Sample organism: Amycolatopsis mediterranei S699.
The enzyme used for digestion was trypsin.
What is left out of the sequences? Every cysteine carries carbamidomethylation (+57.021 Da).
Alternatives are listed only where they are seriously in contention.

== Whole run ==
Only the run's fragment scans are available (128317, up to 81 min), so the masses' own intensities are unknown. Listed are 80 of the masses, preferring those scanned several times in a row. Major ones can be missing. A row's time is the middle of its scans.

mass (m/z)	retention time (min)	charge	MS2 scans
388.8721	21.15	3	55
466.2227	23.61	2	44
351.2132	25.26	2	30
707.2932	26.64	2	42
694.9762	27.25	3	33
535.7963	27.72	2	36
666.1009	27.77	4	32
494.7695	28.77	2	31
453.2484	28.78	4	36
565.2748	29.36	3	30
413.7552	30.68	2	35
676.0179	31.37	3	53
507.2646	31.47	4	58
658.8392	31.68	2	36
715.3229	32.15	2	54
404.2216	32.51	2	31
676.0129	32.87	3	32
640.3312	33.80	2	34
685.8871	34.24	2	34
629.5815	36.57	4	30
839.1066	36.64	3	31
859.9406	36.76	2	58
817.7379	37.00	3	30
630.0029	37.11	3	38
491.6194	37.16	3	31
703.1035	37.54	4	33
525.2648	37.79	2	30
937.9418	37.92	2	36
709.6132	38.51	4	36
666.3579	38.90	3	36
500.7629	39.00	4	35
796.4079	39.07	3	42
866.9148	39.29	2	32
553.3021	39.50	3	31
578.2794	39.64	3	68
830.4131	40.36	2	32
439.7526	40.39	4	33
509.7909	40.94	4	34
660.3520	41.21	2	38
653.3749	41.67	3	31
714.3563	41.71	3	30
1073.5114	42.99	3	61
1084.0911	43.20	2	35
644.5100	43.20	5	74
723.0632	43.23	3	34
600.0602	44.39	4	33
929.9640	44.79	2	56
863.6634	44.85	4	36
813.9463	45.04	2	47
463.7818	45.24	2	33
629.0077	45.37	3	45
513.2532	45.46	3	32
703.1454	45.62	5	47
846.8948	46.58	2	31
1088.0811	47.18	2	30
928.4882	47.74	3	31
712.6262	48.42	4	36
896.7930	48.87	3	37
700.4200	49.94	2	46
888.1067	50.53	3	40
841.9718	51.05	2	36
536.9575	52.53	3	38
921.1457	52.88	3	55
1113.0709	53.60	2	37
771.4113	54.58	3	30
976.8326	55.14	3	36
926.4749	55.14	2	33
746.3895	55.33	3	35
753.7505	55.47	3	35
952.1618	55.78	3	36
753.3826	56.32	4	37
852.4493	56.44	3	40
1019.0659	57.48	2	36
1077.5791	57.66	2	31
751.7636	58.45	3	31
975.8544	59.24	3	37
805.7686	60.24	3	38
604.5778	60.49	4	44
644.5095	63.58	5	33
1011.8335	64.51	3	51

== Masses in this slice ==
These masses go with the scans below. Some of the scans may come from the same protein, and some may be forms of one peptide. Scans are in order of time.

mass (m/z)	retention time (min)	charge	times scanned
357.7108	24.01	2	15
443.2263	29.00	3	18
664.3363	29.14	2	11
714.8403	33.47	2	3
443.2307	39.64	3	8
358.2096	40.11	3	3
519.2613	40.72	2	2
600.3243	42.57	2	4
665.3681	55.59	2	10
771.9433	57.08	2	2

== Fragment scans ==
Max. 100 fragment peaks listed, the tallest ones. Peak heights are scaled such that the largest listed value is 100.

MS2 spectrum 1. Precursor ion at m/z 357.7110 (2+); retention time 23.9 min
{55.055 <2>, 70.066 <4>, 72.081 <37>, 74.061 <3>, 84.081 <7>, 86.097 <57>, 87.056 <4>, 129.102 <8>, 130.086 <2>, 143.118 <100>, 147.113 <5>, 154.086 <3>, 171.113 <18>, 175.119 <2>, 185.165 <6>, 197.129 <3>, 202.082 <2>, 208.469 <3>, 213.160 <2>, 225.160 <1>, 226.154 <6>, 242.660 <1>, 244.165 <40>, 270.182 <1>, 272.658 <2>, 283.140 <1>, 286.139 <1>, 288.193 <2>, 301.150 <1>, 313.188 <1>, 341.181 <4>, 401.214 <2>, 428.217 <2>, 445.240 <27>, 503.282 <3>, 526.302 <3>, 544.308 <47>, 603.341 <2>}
Best match: GLVSNPK (very likely)
From: DNA-directed RNA polymerase subunit beta' (rpoC, A0A9R0U633)
Fragment assignments: 70.066 is imm(P), 72.081 is imm(V), 84.081 is imm(K-17), 86.097 is imm(L/I), 87.056 is imm(N), 129.102 is y1-18, 130.086 is y1-17, 143.118 is a2, 147.113 is y1, 171.113 is b2, 185.165 is internal-LV-28, 202.082 is internal-SN, 213.160 is internal-LV, 226.154 is y2-18, 244.165 is y2, 270.182 is b3, 272.658 is y5(2+), 283.140 is internal-VSN-18, 301.150 is internal-VSN, 341.181 is y3-17, 428.217 is y4-17, 445.240 is y4, 526.302 is y5-18, 544.308 is y5

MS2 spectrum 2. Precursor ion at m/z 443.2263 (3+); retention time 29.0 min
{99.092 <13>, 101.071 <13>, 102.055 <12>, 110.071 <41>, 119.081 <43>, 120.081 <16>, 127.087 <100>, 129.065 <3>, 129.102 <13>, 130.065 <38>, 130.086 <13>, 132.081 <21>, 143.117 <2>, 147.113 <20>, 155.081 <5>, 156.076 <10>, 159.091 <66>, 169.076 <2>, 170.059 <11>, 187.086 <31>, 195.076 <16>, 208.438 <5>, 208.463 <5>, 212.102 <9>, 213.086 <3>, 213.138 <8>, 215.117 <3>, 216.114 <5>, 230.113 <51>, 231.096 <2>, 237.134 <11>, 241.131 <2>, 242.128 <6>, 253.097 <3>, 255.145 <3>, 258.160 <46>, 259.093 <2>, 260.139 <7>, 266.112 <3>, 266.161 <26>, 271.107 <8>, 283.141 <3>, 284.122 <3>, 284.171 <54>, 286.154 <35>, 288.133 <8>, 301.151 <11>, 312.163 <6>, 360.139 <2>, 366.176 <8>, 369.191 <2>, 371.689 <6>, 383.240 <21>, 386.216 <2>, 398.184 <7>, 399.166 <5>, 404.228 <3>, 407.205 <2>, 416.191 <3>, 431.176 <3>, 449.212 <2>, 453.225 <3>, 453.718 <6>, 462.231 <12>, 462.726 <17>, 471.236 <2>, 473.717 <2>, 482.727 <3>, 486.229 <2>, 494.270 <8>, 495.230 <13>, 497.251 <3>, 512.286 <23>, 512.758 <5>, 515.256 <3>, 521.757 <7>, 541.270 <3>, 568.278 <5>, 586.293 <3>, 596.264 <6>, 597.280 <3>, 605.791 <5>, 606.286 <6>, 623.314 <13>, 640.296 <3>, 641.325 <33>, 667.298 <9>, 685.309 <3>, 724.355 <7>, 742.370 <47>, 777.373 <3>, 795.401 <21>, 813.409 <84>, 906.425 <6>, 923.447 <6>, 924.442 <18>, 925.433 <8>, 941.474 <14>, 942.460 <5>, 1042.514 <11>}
Best match: VWTQATEEVHK (near certain)
From: DNA-directed RNA polymerase subunit beta' (rpoC, A0A9R0U633)
Fragment assignments: 101.071 is imm(Q), 102.055 is imm(E), 110.071 is imm(H), 129.102 is y1-18, 130.086 is y1-17, 147.113 is y1, 159.091 is imm(W), 212.102 is internal-TQ-18, 213.086 is internal-TE-18, 230.113 is internal-TQ, 231.096 is internal-TE, 237.134 is internal-VH, 258.160 is a2, 259.093 is internal-EE, 260.139 is internal-WT-28, 266.161 is y2-18, 283.141 is internal-TQA-18, 284.171 is y2, 286.154 is b2, 288.133 is internal-WT, 301.151 is internal-TQA, 312.163 is y5-18(2+), 360.139 is internal-TEE, 366.176 is internal-EVH, 369.191 is b3-18, 371.689 is y6(2+), 383.240 is y3, 398.184 is internal-WTQ-18, 407.205 is y7(2+), 416.191 is internal-WTQ, 431.176 is internal-ATEE, 462.231 is y8-18(2+), 462.726 is y8-17(2+), 471.236 is y8(2+), 494.270 is y4-18, 497.251 is b4-18, 512.286 is y4, 512.758 is y9-18(2+), 515.256 is b4, 521.757 is y9(2+), 568.278 is b5-18, 586.293 is b5, 605.791 is y10-18(2+), 606.286 is y10-17(2+), 623.314 is y5-18, 641.325 is y5, 724.355 is y6-18, 742.370 is y6, 795.401 is y7-18, 813.409 is y7, 923.447 is y8-18, 924.442 is y8-17, 941.474 is y8, 1042.514 is y9

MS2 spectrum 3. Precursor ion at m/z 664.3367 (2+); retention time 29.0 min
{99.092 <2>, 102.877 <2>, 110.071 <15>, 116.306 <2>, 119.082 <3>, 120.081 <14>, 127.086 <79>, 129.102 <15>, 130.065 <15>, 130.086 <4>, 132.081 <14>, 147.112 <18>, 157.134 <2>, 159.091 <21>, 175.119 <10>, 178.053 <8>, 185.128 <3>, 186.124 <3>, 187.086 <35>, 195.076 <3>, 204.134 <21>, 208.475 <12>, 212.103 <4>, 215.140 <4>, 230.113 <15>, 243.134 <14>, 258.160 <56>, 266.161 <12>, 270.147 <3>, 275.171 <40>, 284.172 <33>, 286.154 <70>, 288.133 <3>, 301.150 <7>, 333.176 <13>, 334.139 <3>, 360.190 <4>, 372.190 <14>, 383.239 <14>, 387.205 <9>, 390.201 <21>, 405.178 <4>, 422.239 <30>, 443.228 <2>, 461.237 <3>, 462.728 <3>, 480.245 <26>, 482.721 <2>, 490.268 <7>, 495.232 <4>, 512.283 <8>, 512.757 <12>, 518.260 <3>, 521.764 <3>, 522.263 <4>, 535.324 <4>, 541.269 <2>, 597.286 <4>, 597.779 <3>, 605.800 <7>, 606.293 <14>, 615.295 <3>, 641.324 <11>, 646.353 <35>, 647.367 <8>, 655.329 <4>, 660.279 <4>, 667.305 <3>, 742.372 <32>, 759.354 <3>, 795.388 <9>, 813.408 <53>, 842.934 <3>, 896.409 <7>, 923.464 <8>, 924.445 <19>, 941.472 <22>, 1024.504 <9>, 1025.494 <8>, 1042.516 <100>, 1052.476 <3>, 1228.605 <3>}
Same neutral mass as scan 2, at another charge and at about the same time. Shared peaks include scan 2's y3, y4, y5, y6, y7, y8, y9 and y9(2+).
Best match: VWTQATEEVHK (near certain)
From: DNA-directed RNA polymerase subunit beta' (rpoC, A0A9R0U633)
Fragment assignments: 110.071 is imm(H), 129.102 is y1-18, 130.086 is y1-17, 147.112 is y1, 159.091 is imm(W), 212.103 is internal-TQ-18, 230.113 is internal-TQ, 258.160 is a2, 266.161 is y2-18, 284.172 is y2, 286.154 is b2, 288.133 is internal-WT, 301.150 is internal-TQA, 383.239 is y3, 387.205 is b3, 462.728 is y8-17(2+), 512.283 is y4, 512.757 is y9-18(2+), 521.764 is y9(2+), 522.263 is y9(2+) iso1, 605.800 is y10-18(2+), 606.293 is y10-17(2+), 641.324 is y5, 655.329 is prec-18(2+), 742.372 is y6, 813.408 is y7, 923.464 is y8-18, 924.445 is y8-17, 941.472 is y8, 1024.504 is y9-18, 1025.494 is y9-17, 1042.516 is y9, 1228.605 is y10

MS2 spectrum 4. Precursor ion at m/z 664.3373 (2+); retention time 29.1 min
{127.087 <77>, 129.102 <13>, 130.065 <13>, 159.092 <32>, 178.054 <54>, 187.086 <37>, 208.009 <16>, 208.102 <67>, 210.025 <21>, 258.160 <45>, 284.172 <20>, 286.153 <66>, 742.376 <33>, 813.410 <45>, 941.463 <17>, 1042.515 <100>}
Same precursor as scan 3 and at about the same time. Shared peaks include scan 3's b2, y2, y6, y7, y8 and y9.
Best match: VWTQATEEVHK (near certain)
From: DNA-directed RNA polymerase subunit beta' (rpoC, A0A9R0U633)
Fragment assignments: 129.102 is y1-18, 159.092 is imm(W), 258.160 is a2, 284.172 is y2, 286.153 is b2, 742.376 is y6, 813.410 is y7, 941.463 is y8, 1042.515 is y9

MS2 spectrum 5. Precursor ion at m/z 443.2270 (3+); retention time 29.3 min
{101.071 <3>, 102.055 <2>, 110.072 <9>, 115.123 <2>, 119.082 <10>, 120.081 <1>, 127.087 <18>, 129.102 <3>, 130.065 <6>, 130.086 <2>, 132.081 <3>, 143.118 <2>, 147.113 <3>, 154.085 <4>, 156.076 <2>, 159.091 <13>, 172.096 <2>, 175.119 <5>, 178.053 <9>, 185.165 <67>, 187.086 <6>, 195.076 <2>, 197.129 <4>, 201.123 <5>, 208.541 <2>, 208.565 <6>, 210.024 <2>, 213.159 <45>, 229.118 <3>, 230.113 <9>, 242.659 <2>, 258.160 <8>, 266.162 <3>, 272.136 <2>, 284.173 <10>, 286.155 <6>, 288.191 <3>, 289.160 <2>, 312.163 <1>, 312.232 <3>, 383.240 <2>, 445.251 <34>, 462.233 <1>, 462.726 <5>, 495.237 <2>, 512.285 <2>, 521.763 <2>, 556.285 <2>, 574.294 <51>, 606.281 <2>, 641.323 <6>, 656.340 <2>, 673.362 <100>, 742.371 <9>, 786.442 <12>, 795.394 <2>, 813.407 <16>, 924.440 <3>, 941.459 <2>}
Same neutral mass as scan 3, at another charge and at about the same time. Recurring here: that scan's y2, y3, y4, y5, y6, y7, y8 and y9(2+).
Best match: VWTQATEEVHK (near certain)
From: DNA-directed RNA polymerase subunit beta' (rpoC, A0A9R0U633)
Fragment assignments: 101.071 is imm(Q), 102.055 is imm(E), 110.072 is imm(H), 129.102 is y1-18, 130.086 is y1-17, 147.113 is y1, 159.091 is imm(W), 258.160 is a2, 266.162 is y2-18, 284.173 is y2, 286.155 is b2, 312.163 is y5-18(2+), 383.240 is y3, 462.233 is y8-18(2+), 462.726 is y8-17(2+), 512.285 is y4, 521.763 is y9(2+), 606.281 is y10-17(2+), 641.323 is y5, 742.371 is y6, 795.394 is y7-18, 813.407 is y7, 924.440 is y8-17, 941.459 is y8
Likely co-fragmented peptide: VLVEGVNR, charge 2, m/z 443.26; its peaks: 175.119 is y1, 213.159 is b2, 289.160 is y2, 445.251 is y4, 574.294 is y5, 673.362 is y6, 786.442 is y7

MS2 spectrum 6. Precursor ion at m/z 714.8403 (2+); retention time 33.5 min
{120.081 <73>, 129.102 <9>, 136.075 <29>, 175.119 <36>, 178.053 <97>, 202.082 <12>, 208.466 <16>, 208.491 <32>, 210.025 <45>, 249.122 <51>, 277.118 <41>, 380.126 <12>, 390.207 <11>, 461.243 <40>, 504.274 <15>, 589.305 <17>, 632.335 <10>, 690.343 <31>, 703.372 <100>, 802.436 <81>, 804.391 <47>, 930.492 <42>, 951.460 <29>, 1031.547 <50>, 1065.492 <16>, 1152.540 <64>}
Best match: YSM[Oxidation]TQVAQTLDR (near certain)
From: DNA-directed RNA polymerase subunit beta' (rpoC, A0A9R0U633)
Fragment assignments: 136.075 is imm(Y), 175.119 is y1, 380.126 is b3-18, 504.274 is y4, 632.335 is y5, 703.372 is y6, 802.436 is y7, 930.492 is y8, 1031.547 is y9
Likely co-fragmented peptide: FESNFNTQATNR, charge 2, m/z 714.82; its peaks: 277.118 is b2, 390.207 is y3, 461.243 is y4, 589.305 is y5, 804.391 is y7, 951.460 is y8, 1152.540 is y10

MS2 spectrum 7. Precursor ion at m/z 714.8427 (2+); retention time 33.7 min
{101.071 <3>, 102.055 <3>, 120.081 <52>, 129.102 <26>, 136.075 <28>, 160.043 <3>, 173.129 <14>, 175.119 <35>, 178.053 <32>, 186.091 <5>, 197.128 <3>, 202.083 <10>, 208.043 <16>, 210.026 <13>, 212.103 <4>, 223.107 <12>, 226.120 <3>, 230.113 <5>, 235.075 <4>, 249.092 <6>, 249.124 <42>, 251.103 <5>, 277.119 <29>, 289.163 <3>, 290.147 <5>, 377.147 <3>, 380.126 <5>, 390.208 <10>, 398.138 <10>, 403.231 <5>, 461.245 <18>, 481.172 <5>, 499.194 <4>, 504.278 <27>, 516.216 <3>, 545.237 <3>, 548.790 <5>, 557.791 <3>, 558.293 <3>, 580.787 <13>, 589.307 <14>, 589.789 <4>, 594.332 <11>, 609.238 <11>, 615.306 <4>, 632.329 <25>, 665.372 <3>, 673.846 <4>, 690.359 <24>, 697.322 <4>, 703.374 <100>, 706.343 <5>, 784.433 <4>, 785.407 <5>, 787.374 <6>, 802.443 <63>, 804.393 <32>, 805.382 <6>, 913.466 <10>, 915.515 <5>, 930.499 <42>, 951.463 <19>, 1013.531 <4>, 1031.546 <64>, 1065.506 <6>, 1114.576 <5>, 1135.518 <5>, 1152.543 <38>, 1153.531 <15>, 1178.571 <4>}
Same precursor as scan 6 and at about the same time. The peaks in common include scan 6's y1, y4, y5, y6, y7, y8 and y9.
Best match: YSM[Oxidation]TQVAQTLDR (near certain)
From: DNA-directed RNA polymerase subunit beta' (rpoC, A0A9R0U633)
Fragment assignments: 101.071 is imm(Q), 136.075 is imm(Y), 175.119 is y1, 212.103 is internal-TQ-18, 223.107 is a2, 230.113 is internal-TQ, 235.075 is internal-SM[Oxidation], 249.092 is internal-M[Oxidation]T, 251.103 is b2, 290.147 is y2, 377.147 is internal-M[Oxidation]TQ, 380.126 is b3-18, 398.138 is b3, 403.231 is y3, 481.172 is b4-18, 504.278 is y4, 580.787 is y10-18(2+), 589.789 is y10(2+), 609.238 is b5-18, 615.306 is y5-17, 632.329 is y5, 703.374 is y6, 784.433 is y7-18, 785.407 is y7-17, 802.443 is y7, 913.466 is y8-17, 930.499 is y8, 1013.531 is y9-18, 1031.546 is y9, 1178.571 is y10
Likely co-fragmented peptide: FESNFNTQATNR, charge 2, m/z 714.82; its peaks: 277.119 is b2, 289.163 is y2, 390.208 is y3, 461.245 is y4, 589.307 is y5, 804.393 is y7, 951.463 is y8, 1065.506 is y9, 1152.543 is y10

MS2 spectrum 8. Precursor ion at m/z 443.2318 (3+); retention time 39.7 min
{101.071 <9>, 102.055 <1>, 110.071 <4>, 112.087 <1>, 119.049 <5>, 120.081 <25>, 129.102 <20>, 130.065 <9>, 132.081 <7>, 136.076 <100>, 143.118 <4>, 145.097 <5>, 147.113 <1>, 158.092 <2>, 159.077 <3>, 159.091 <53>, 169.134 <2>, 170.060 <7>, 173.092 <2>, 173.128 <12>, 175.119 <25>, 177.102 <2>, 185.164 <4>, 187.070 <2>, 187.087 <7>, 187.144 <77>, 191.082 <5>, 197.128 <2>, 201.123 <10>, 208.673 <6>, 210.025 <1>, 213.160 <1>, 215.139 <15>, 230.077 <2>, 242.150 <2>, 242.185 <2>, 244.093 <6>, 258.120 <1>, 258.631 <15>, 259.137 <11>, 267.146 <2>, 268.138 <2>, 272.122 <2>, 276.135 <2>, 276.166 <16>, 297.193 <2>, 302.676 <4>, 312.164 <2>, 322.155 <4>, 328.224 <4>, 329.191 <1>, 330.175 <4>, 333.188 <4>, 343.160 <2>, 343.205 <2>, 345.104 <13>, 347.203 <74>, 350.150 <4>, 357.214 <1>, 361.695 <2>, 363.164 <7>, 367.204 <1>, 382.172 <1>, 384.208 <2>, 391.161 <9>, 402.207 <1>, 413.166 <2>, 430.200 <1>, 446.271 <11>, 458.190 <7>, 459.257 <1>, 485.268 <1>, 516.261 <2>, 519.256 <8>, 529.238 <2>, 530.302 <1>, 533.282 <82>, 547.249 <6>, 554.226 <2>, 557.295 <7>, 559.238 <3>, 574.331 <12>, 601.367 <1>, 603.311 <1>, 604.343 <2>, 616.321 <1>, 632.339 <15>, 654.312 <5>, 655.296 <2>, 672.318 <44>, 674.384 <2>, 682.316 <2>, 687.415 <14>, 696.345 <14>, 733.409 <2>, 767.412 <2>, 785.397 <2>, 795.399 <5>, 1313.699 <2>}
Best match: LKDAGFYWATR (near certain)
From: DNA-directed RNA polymerase subunit beta' (rpoC, A0A9R0U633)
Fragment assignments: 112.087 is imm(R-17), 120.081 is imm(F), 136.076 is imm(Y), 145.097 is internal-AT-28, 158.092 is y1-17, 159.077 is internal-DA-28, 159.091 is imm(W), 173.092 is internal-AT, 175.119 is y1, 187.070 is internal-DA, 242.185 is b2, 244.093 is internal-DAG, 258.631 is y4-17(2+), 259.137 is y2-17, 267.146 is y4(2+), 276.135 is internal-AGF, 276.166 is y2, 322.155 is internal-YW-28, 329.191 is y3-18, 330.175 is y3-17, 347.203 is y3, 350.150 is internal-YW, 357.214 is b3, 391.161 is internal-DAGF, 485.268 is b5, 516.261 is y4-17, 533.282 is y4, 604.343 is a6, 632.339 is b6, 696.345 is y5, 767.412 is a7, 795.399 is b7

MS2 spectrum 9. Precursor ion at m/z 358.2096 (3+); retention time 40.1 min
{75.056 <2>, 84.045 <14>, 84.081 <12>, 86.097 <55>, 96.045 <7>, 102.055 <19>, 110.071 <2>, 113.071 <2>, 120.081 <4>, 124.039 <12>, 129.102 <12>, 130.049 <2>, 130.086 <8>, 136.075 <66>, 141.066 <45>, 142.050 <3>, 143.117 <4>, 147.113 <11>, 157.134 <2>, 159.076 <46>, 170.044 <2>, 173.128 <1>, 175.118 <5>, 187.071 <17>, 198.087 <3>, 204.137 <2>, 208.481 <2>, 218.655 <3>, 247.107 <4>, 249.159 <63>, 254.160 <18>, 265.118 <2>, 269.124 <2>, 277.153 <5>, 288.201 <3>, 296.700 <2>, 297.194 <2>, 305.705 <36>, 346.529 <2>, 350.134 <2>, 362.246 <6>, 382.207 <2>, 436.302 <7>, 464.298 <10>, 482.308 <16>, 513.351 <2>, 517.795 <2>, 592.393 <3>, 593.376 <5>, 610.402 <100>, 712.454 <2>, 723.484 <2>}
Best match: GEYIPRPIK (near certain)
From: DNA-directed RNA polymerase subunit beta' (rpoC, A0A9R0U633)
Fragment assignments: 84.045 is imm(E-18), 84.081 is imm(K-17), 86.097 is imm(L/I), 102.055 is imm(E), 129.102 is y1-18, 130.086 is y1-17, 136.075 is imm(Y), 147.113 is y1, 159.076 is a2, 187.071 is b2, 249.159 is internal-YI-28, 254.160 is internal-PR, 277.153 is internal-YI, 297.194 is y5-17(2+), 305.705 is y5(2+), 350.134 is b3, 362.246 is y6(2+), 464.298 is internal-IPRP, 513.351 is y4, 593.376 is y5-17, 610.402 is y5, 723.484 is y6

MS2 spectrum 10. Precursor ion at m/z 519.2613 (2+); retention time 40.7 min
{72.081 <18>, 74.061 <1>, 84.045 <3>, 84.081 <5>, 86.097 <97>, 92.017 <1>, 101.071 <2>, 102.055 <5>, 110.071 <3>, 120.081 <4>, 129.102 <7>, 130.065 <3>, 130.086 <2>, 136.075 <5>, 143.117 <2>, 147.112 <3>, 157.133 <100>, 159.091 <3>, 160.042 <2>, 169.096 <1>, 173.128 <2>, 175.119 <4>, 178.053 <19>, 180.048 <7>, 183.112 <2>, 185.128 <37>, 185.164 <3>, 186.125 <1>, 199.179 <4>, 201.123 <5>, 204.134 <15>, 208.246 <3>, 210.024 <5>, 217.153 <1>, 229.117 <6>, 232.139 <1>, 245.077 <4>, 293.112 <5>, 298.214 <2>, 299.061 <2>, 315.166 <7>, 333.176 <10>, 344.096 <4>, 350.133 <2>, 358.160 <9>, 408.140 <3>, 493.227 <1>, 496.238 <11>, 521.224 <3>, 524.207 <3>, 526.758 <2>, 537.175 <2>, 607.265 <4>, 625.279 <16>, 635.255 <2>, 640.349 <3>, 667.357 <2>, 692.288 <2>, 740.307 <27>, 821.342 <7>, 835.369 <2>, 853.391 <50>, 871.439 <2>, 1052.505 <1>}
Best match: AILDEYEGK (near certain)
From: DNA-directed RNA polymerase subunit beta' (rpoC, A0A9R0U633)
Fragment assignments: 84.045 is imm(E-18), 84.081 is imm(K-17), 86.097 is imm(L/I), 102.055 is imm(E), 129.102 is y1-18, 130.086 is y1-17, 136.075 is imm(Y), 147.112 is y1, 157.133 is a2, 185.128 is b2, 186.125 is y2-18, 201.123 is internal-LD-28, 204.134 is y2, 229.117 is internal-LD, 245.077 is internal-DE, 293.112 is internal-EY, 298.214 is b3, 315.166 is y3-18, 333.176 is y3, 350.133 is internal-YEG, 358.160 is internal-LDE, 408.140 is internal-DEY, 496.238 is y4, 521.224 is internal-LDEY, 607.265 is y5-18, 625.279 is y5, 740.307 is y6, 853.391 is y7

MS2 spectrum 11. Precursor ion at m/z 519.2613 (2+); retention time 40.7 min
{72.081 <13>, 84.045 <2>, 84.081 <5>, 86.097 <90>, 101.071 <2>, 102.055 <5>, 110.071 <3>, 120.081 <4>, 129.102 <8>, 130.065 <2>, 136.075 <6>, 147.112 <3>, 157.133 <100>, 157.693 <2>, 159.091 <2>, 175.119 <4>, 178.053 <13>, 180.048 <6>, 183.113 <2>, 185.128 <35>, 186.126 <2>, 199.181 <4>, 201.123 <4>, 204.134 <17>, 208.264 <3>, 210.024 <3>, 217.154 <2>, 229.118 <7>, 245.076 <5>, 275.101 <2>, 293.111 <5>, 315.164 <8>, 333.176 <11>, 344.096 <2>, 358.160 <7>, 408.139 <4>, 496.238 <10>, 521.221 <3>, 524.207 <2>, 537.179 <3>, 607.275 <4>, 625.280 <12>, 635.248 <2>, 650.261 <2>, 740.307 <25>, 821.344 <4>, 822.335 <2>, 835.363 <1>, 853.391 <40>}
The same precursor as scan 10 and at about the same time. Shared peaks include that scan's b2, y1, y2, y3, y4, y5, y6 and y7.
Best match: AILDEYEGK (near certain)
From: DNA-directed RNA polymerase subunit beta' (rpoC, A0A9R0U633)
Fragment assignments: 84.045 is imm(E-18), 84.081 is imm(K-17), 86.097 is imm(L/I), 102.055 is imm(E), 129.102 is y1-18, 136.075 is imm(Y), 147.112 is y1, 157.133 is a2, 185.128 is b2, 201.123 is internal-LD-28, 204.134 is y2, 229.118 is internal-LD, 245.076 is internal-DE, 275.101 is internal-EY-18, 293.111 is internal-EY, 315.164 is y3-18, 333.176 is y3, 358.160 is internal-LDE, 408.139 is internal-DEY, 496.238 is y4, 521.221 is internal-LDEY, 537.179 is internal-DEYE, 607.275 is y5-18, 625.280 is y5, 740.307 is y6, 853.391 is y7

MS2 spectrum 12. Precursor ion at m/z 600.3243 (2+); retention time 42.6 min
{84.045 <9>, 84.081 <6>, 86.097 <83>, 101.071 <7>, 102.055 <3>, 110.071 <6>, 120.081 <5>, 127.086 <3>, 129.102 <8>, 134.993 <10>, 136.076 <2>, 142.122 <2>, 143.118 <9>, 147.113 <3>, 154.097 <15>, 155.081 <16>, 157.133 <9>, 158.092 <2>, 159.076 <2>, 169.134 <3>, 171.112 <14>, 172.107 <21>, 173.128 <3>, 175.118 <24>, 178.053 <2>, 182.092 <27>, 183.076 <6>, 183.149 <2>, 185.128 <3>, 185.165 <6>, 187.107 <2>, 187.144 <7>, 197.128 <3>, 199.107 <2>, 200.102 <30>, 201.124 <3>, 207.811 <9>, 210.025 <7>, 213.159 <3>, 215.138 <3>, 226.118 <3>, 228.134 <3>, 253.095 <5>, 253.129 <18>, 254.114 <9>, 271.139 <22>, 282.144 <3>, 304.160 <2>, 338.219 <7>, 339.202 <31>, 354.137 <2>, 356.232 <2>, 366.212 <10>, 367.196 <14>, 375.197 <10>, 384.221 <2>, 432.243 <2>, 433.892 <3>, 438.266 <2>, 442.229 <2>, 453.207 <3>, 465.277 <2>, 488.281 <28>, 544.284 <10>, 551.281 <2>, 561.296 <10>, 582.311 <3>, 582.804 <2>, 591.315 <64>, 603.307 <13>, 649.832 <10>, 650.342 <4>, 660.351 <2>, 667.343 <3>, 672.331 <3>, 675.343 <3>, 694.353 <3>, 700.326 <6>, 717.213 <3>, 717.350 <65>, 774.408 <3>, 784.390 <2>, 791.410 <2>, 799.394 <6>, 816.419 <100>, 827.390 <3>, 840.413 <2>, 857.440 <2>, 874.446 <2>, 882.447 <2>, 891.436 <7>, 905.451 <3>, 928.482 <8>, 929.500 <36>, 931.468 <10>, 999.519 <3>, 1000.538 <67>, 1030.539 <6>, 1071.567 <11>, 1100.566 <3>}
Best match: QAAIVNDLAER (near certain)
From: DNA-directed RNA polymerase subunit beta' (rpoC, A0A9R0U633)
Fragment assignments: 84.045 is imm(E-18), 86.097 is imm(L/I), 101.071 is a1, 102.055 is imm(E), 157.133 is internal-AI-28, 158.092 is y1-17, 172.107 is a2, 175.118 is y1, 182.092 is b2-18, 183.076 is b2-17, 185.128 is internal-AI, 185.165 is internal-IV-28, 200.102 is b2, 213.159 is internal-IV, 253.129 is b3-18, 254.114 is b3-17, 271.139 is b3, 304.160 is y2, 366.212 is b4-18, 367.196 is b4-17, 375.197 is y3, 384.221 is b4, 442.229 is internal-IVND, 465.277 is b5-18, 488.281 is y4, 591.315 is prec-18(2+), 603.307 is y5, 694.353 is b7-18, 700.326 is y6-17, 717.350 is y6, 799.394 is y7-17, 816.419 is y7, 929.500 is y8, 1000.538 is y9, 1071.567 is y10

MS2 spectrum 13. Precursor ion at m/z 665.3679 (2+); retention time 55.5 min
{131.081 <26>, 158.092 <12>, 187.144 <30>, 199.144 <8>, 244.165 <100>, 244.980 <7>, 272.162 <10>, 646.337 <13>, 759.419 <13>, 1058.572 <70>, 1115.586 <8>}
Best match: SLAGMRGLVSNPK (toss-up)
From: DNA-directed RNA polymerase subunit beta' (rpoC, A0A9R0U633), if the peptide is right
Fragment assignments: 244.165 is y2, 272.162 is b3, 1058.572 is y10

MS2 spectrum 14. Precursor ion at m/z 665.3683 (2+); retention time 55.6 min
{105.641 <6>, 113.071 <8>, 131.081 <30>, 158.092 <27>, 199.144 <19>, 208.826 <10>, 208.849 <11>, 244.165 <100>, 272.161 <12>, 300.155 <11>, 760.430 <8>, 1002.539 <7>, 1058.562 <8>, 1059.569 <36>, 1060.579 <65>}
Best match: SLAGMRGLVSNPK (toss-up)
From: DNA-directed RNA polymerase subunit beta' (rpoC, A0A9R0U633), if the peptide is right
Fragment assignments: 244.165 is y2, 272.161 is b3, 300.155 is b6-17(2+), 1058.562 is y10

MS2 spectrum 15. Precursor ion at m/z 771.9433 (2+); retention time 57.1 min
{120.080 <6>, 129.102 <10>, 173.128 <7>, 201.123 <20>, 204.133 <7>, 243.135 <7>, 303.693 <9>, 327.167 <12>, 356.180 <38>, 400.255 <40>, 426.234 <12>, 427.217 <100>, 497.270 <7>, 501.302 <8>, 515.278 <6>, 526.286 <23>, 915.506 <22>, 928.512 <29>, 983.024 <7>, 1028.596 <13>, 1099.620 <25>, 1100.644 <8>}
Best match: SGVTVAISDVLTPVGK (very likely)
From: DNA-directed RNA polymerase subunit beta' (rpoC, A0A9R0U633)
Fragment assignments: 129.102 is y1-18, 204.133 is y2, 327.167 is b4-18, 400.255 is y4, 426.234 is b5-18, 497.270 is b6-18, 501.302 is y5, 515.278 is b6, 915.506 is y9, 1028.596 is y10, 1099.620 is y11

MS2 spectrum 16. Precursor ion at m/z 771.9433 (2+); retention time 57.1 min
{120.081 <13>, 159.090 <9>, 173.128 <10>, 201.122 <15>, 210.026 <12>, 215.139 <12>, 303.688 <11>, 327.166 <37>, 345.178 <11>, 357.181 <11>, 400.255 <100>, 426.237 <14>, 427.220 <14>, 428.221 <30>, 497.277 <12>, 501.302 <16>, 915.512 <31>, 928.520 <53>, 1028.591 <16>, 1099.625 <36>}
Same precursor as scan 15 and at about the same time. Shared peaks include scan 15's y4, y5, y9, y10 and y11.
Best match: SGVTVAISDVLTPVGK (very likely)
From: DNA-directed RNA polymerase subunit beta' (rpoC, A0A9R0U633)
Fragment assignments: 173.128 is internal-VT-28, 201.122 is internal-VT, 215.139 is internal-LT, 327.166 is b4-18, 345.178 is b4, 400.255 is y4, 426.237 is b5-18, 497.277 is b6-18, 501.302 is y5, 915.512 is y9, 1028.591 is y10, 1099.625 is y11

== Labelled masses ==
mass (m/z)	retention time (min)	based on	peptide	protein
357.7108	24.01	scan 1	GLVSNPK	rpoC
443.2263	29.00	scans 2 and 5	VWTQATEEVHK	rpoC
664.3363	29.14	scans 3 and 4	VWTQATEEVHK	rpoC
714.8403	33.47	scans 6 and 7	YSM[Oxidation]TQVAQTLDR	rpoC
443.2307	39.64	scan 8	LKDAGFYWATR	rpoC
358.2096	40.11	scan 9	GEYIPRPIK	rpoC
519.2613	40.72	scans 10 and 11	AILDEYEGK	rpoC
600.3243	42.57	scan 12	QAAIVNDLAER	rpoC
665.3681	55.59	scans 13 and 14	SLAGMRGLVSNPK (uncertain)	rpoC, if the peptide is right
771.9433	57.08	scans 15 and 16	SGVTVAISDVLTPVGK	rpoC

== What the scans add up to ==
- Scans 1, 2, 3, 4, 5, 6, 7, 8, 9, 10, 11, 12, 15 and 16: 8 peptides of DNA-directed RNA polymerase subunit beta' (rpoC, A0A9R0U633). These scans cover residues 682-731, 733-741, 766-776 and 811-826 of its 1303 residues. Scans 13 and 14 may belong here too.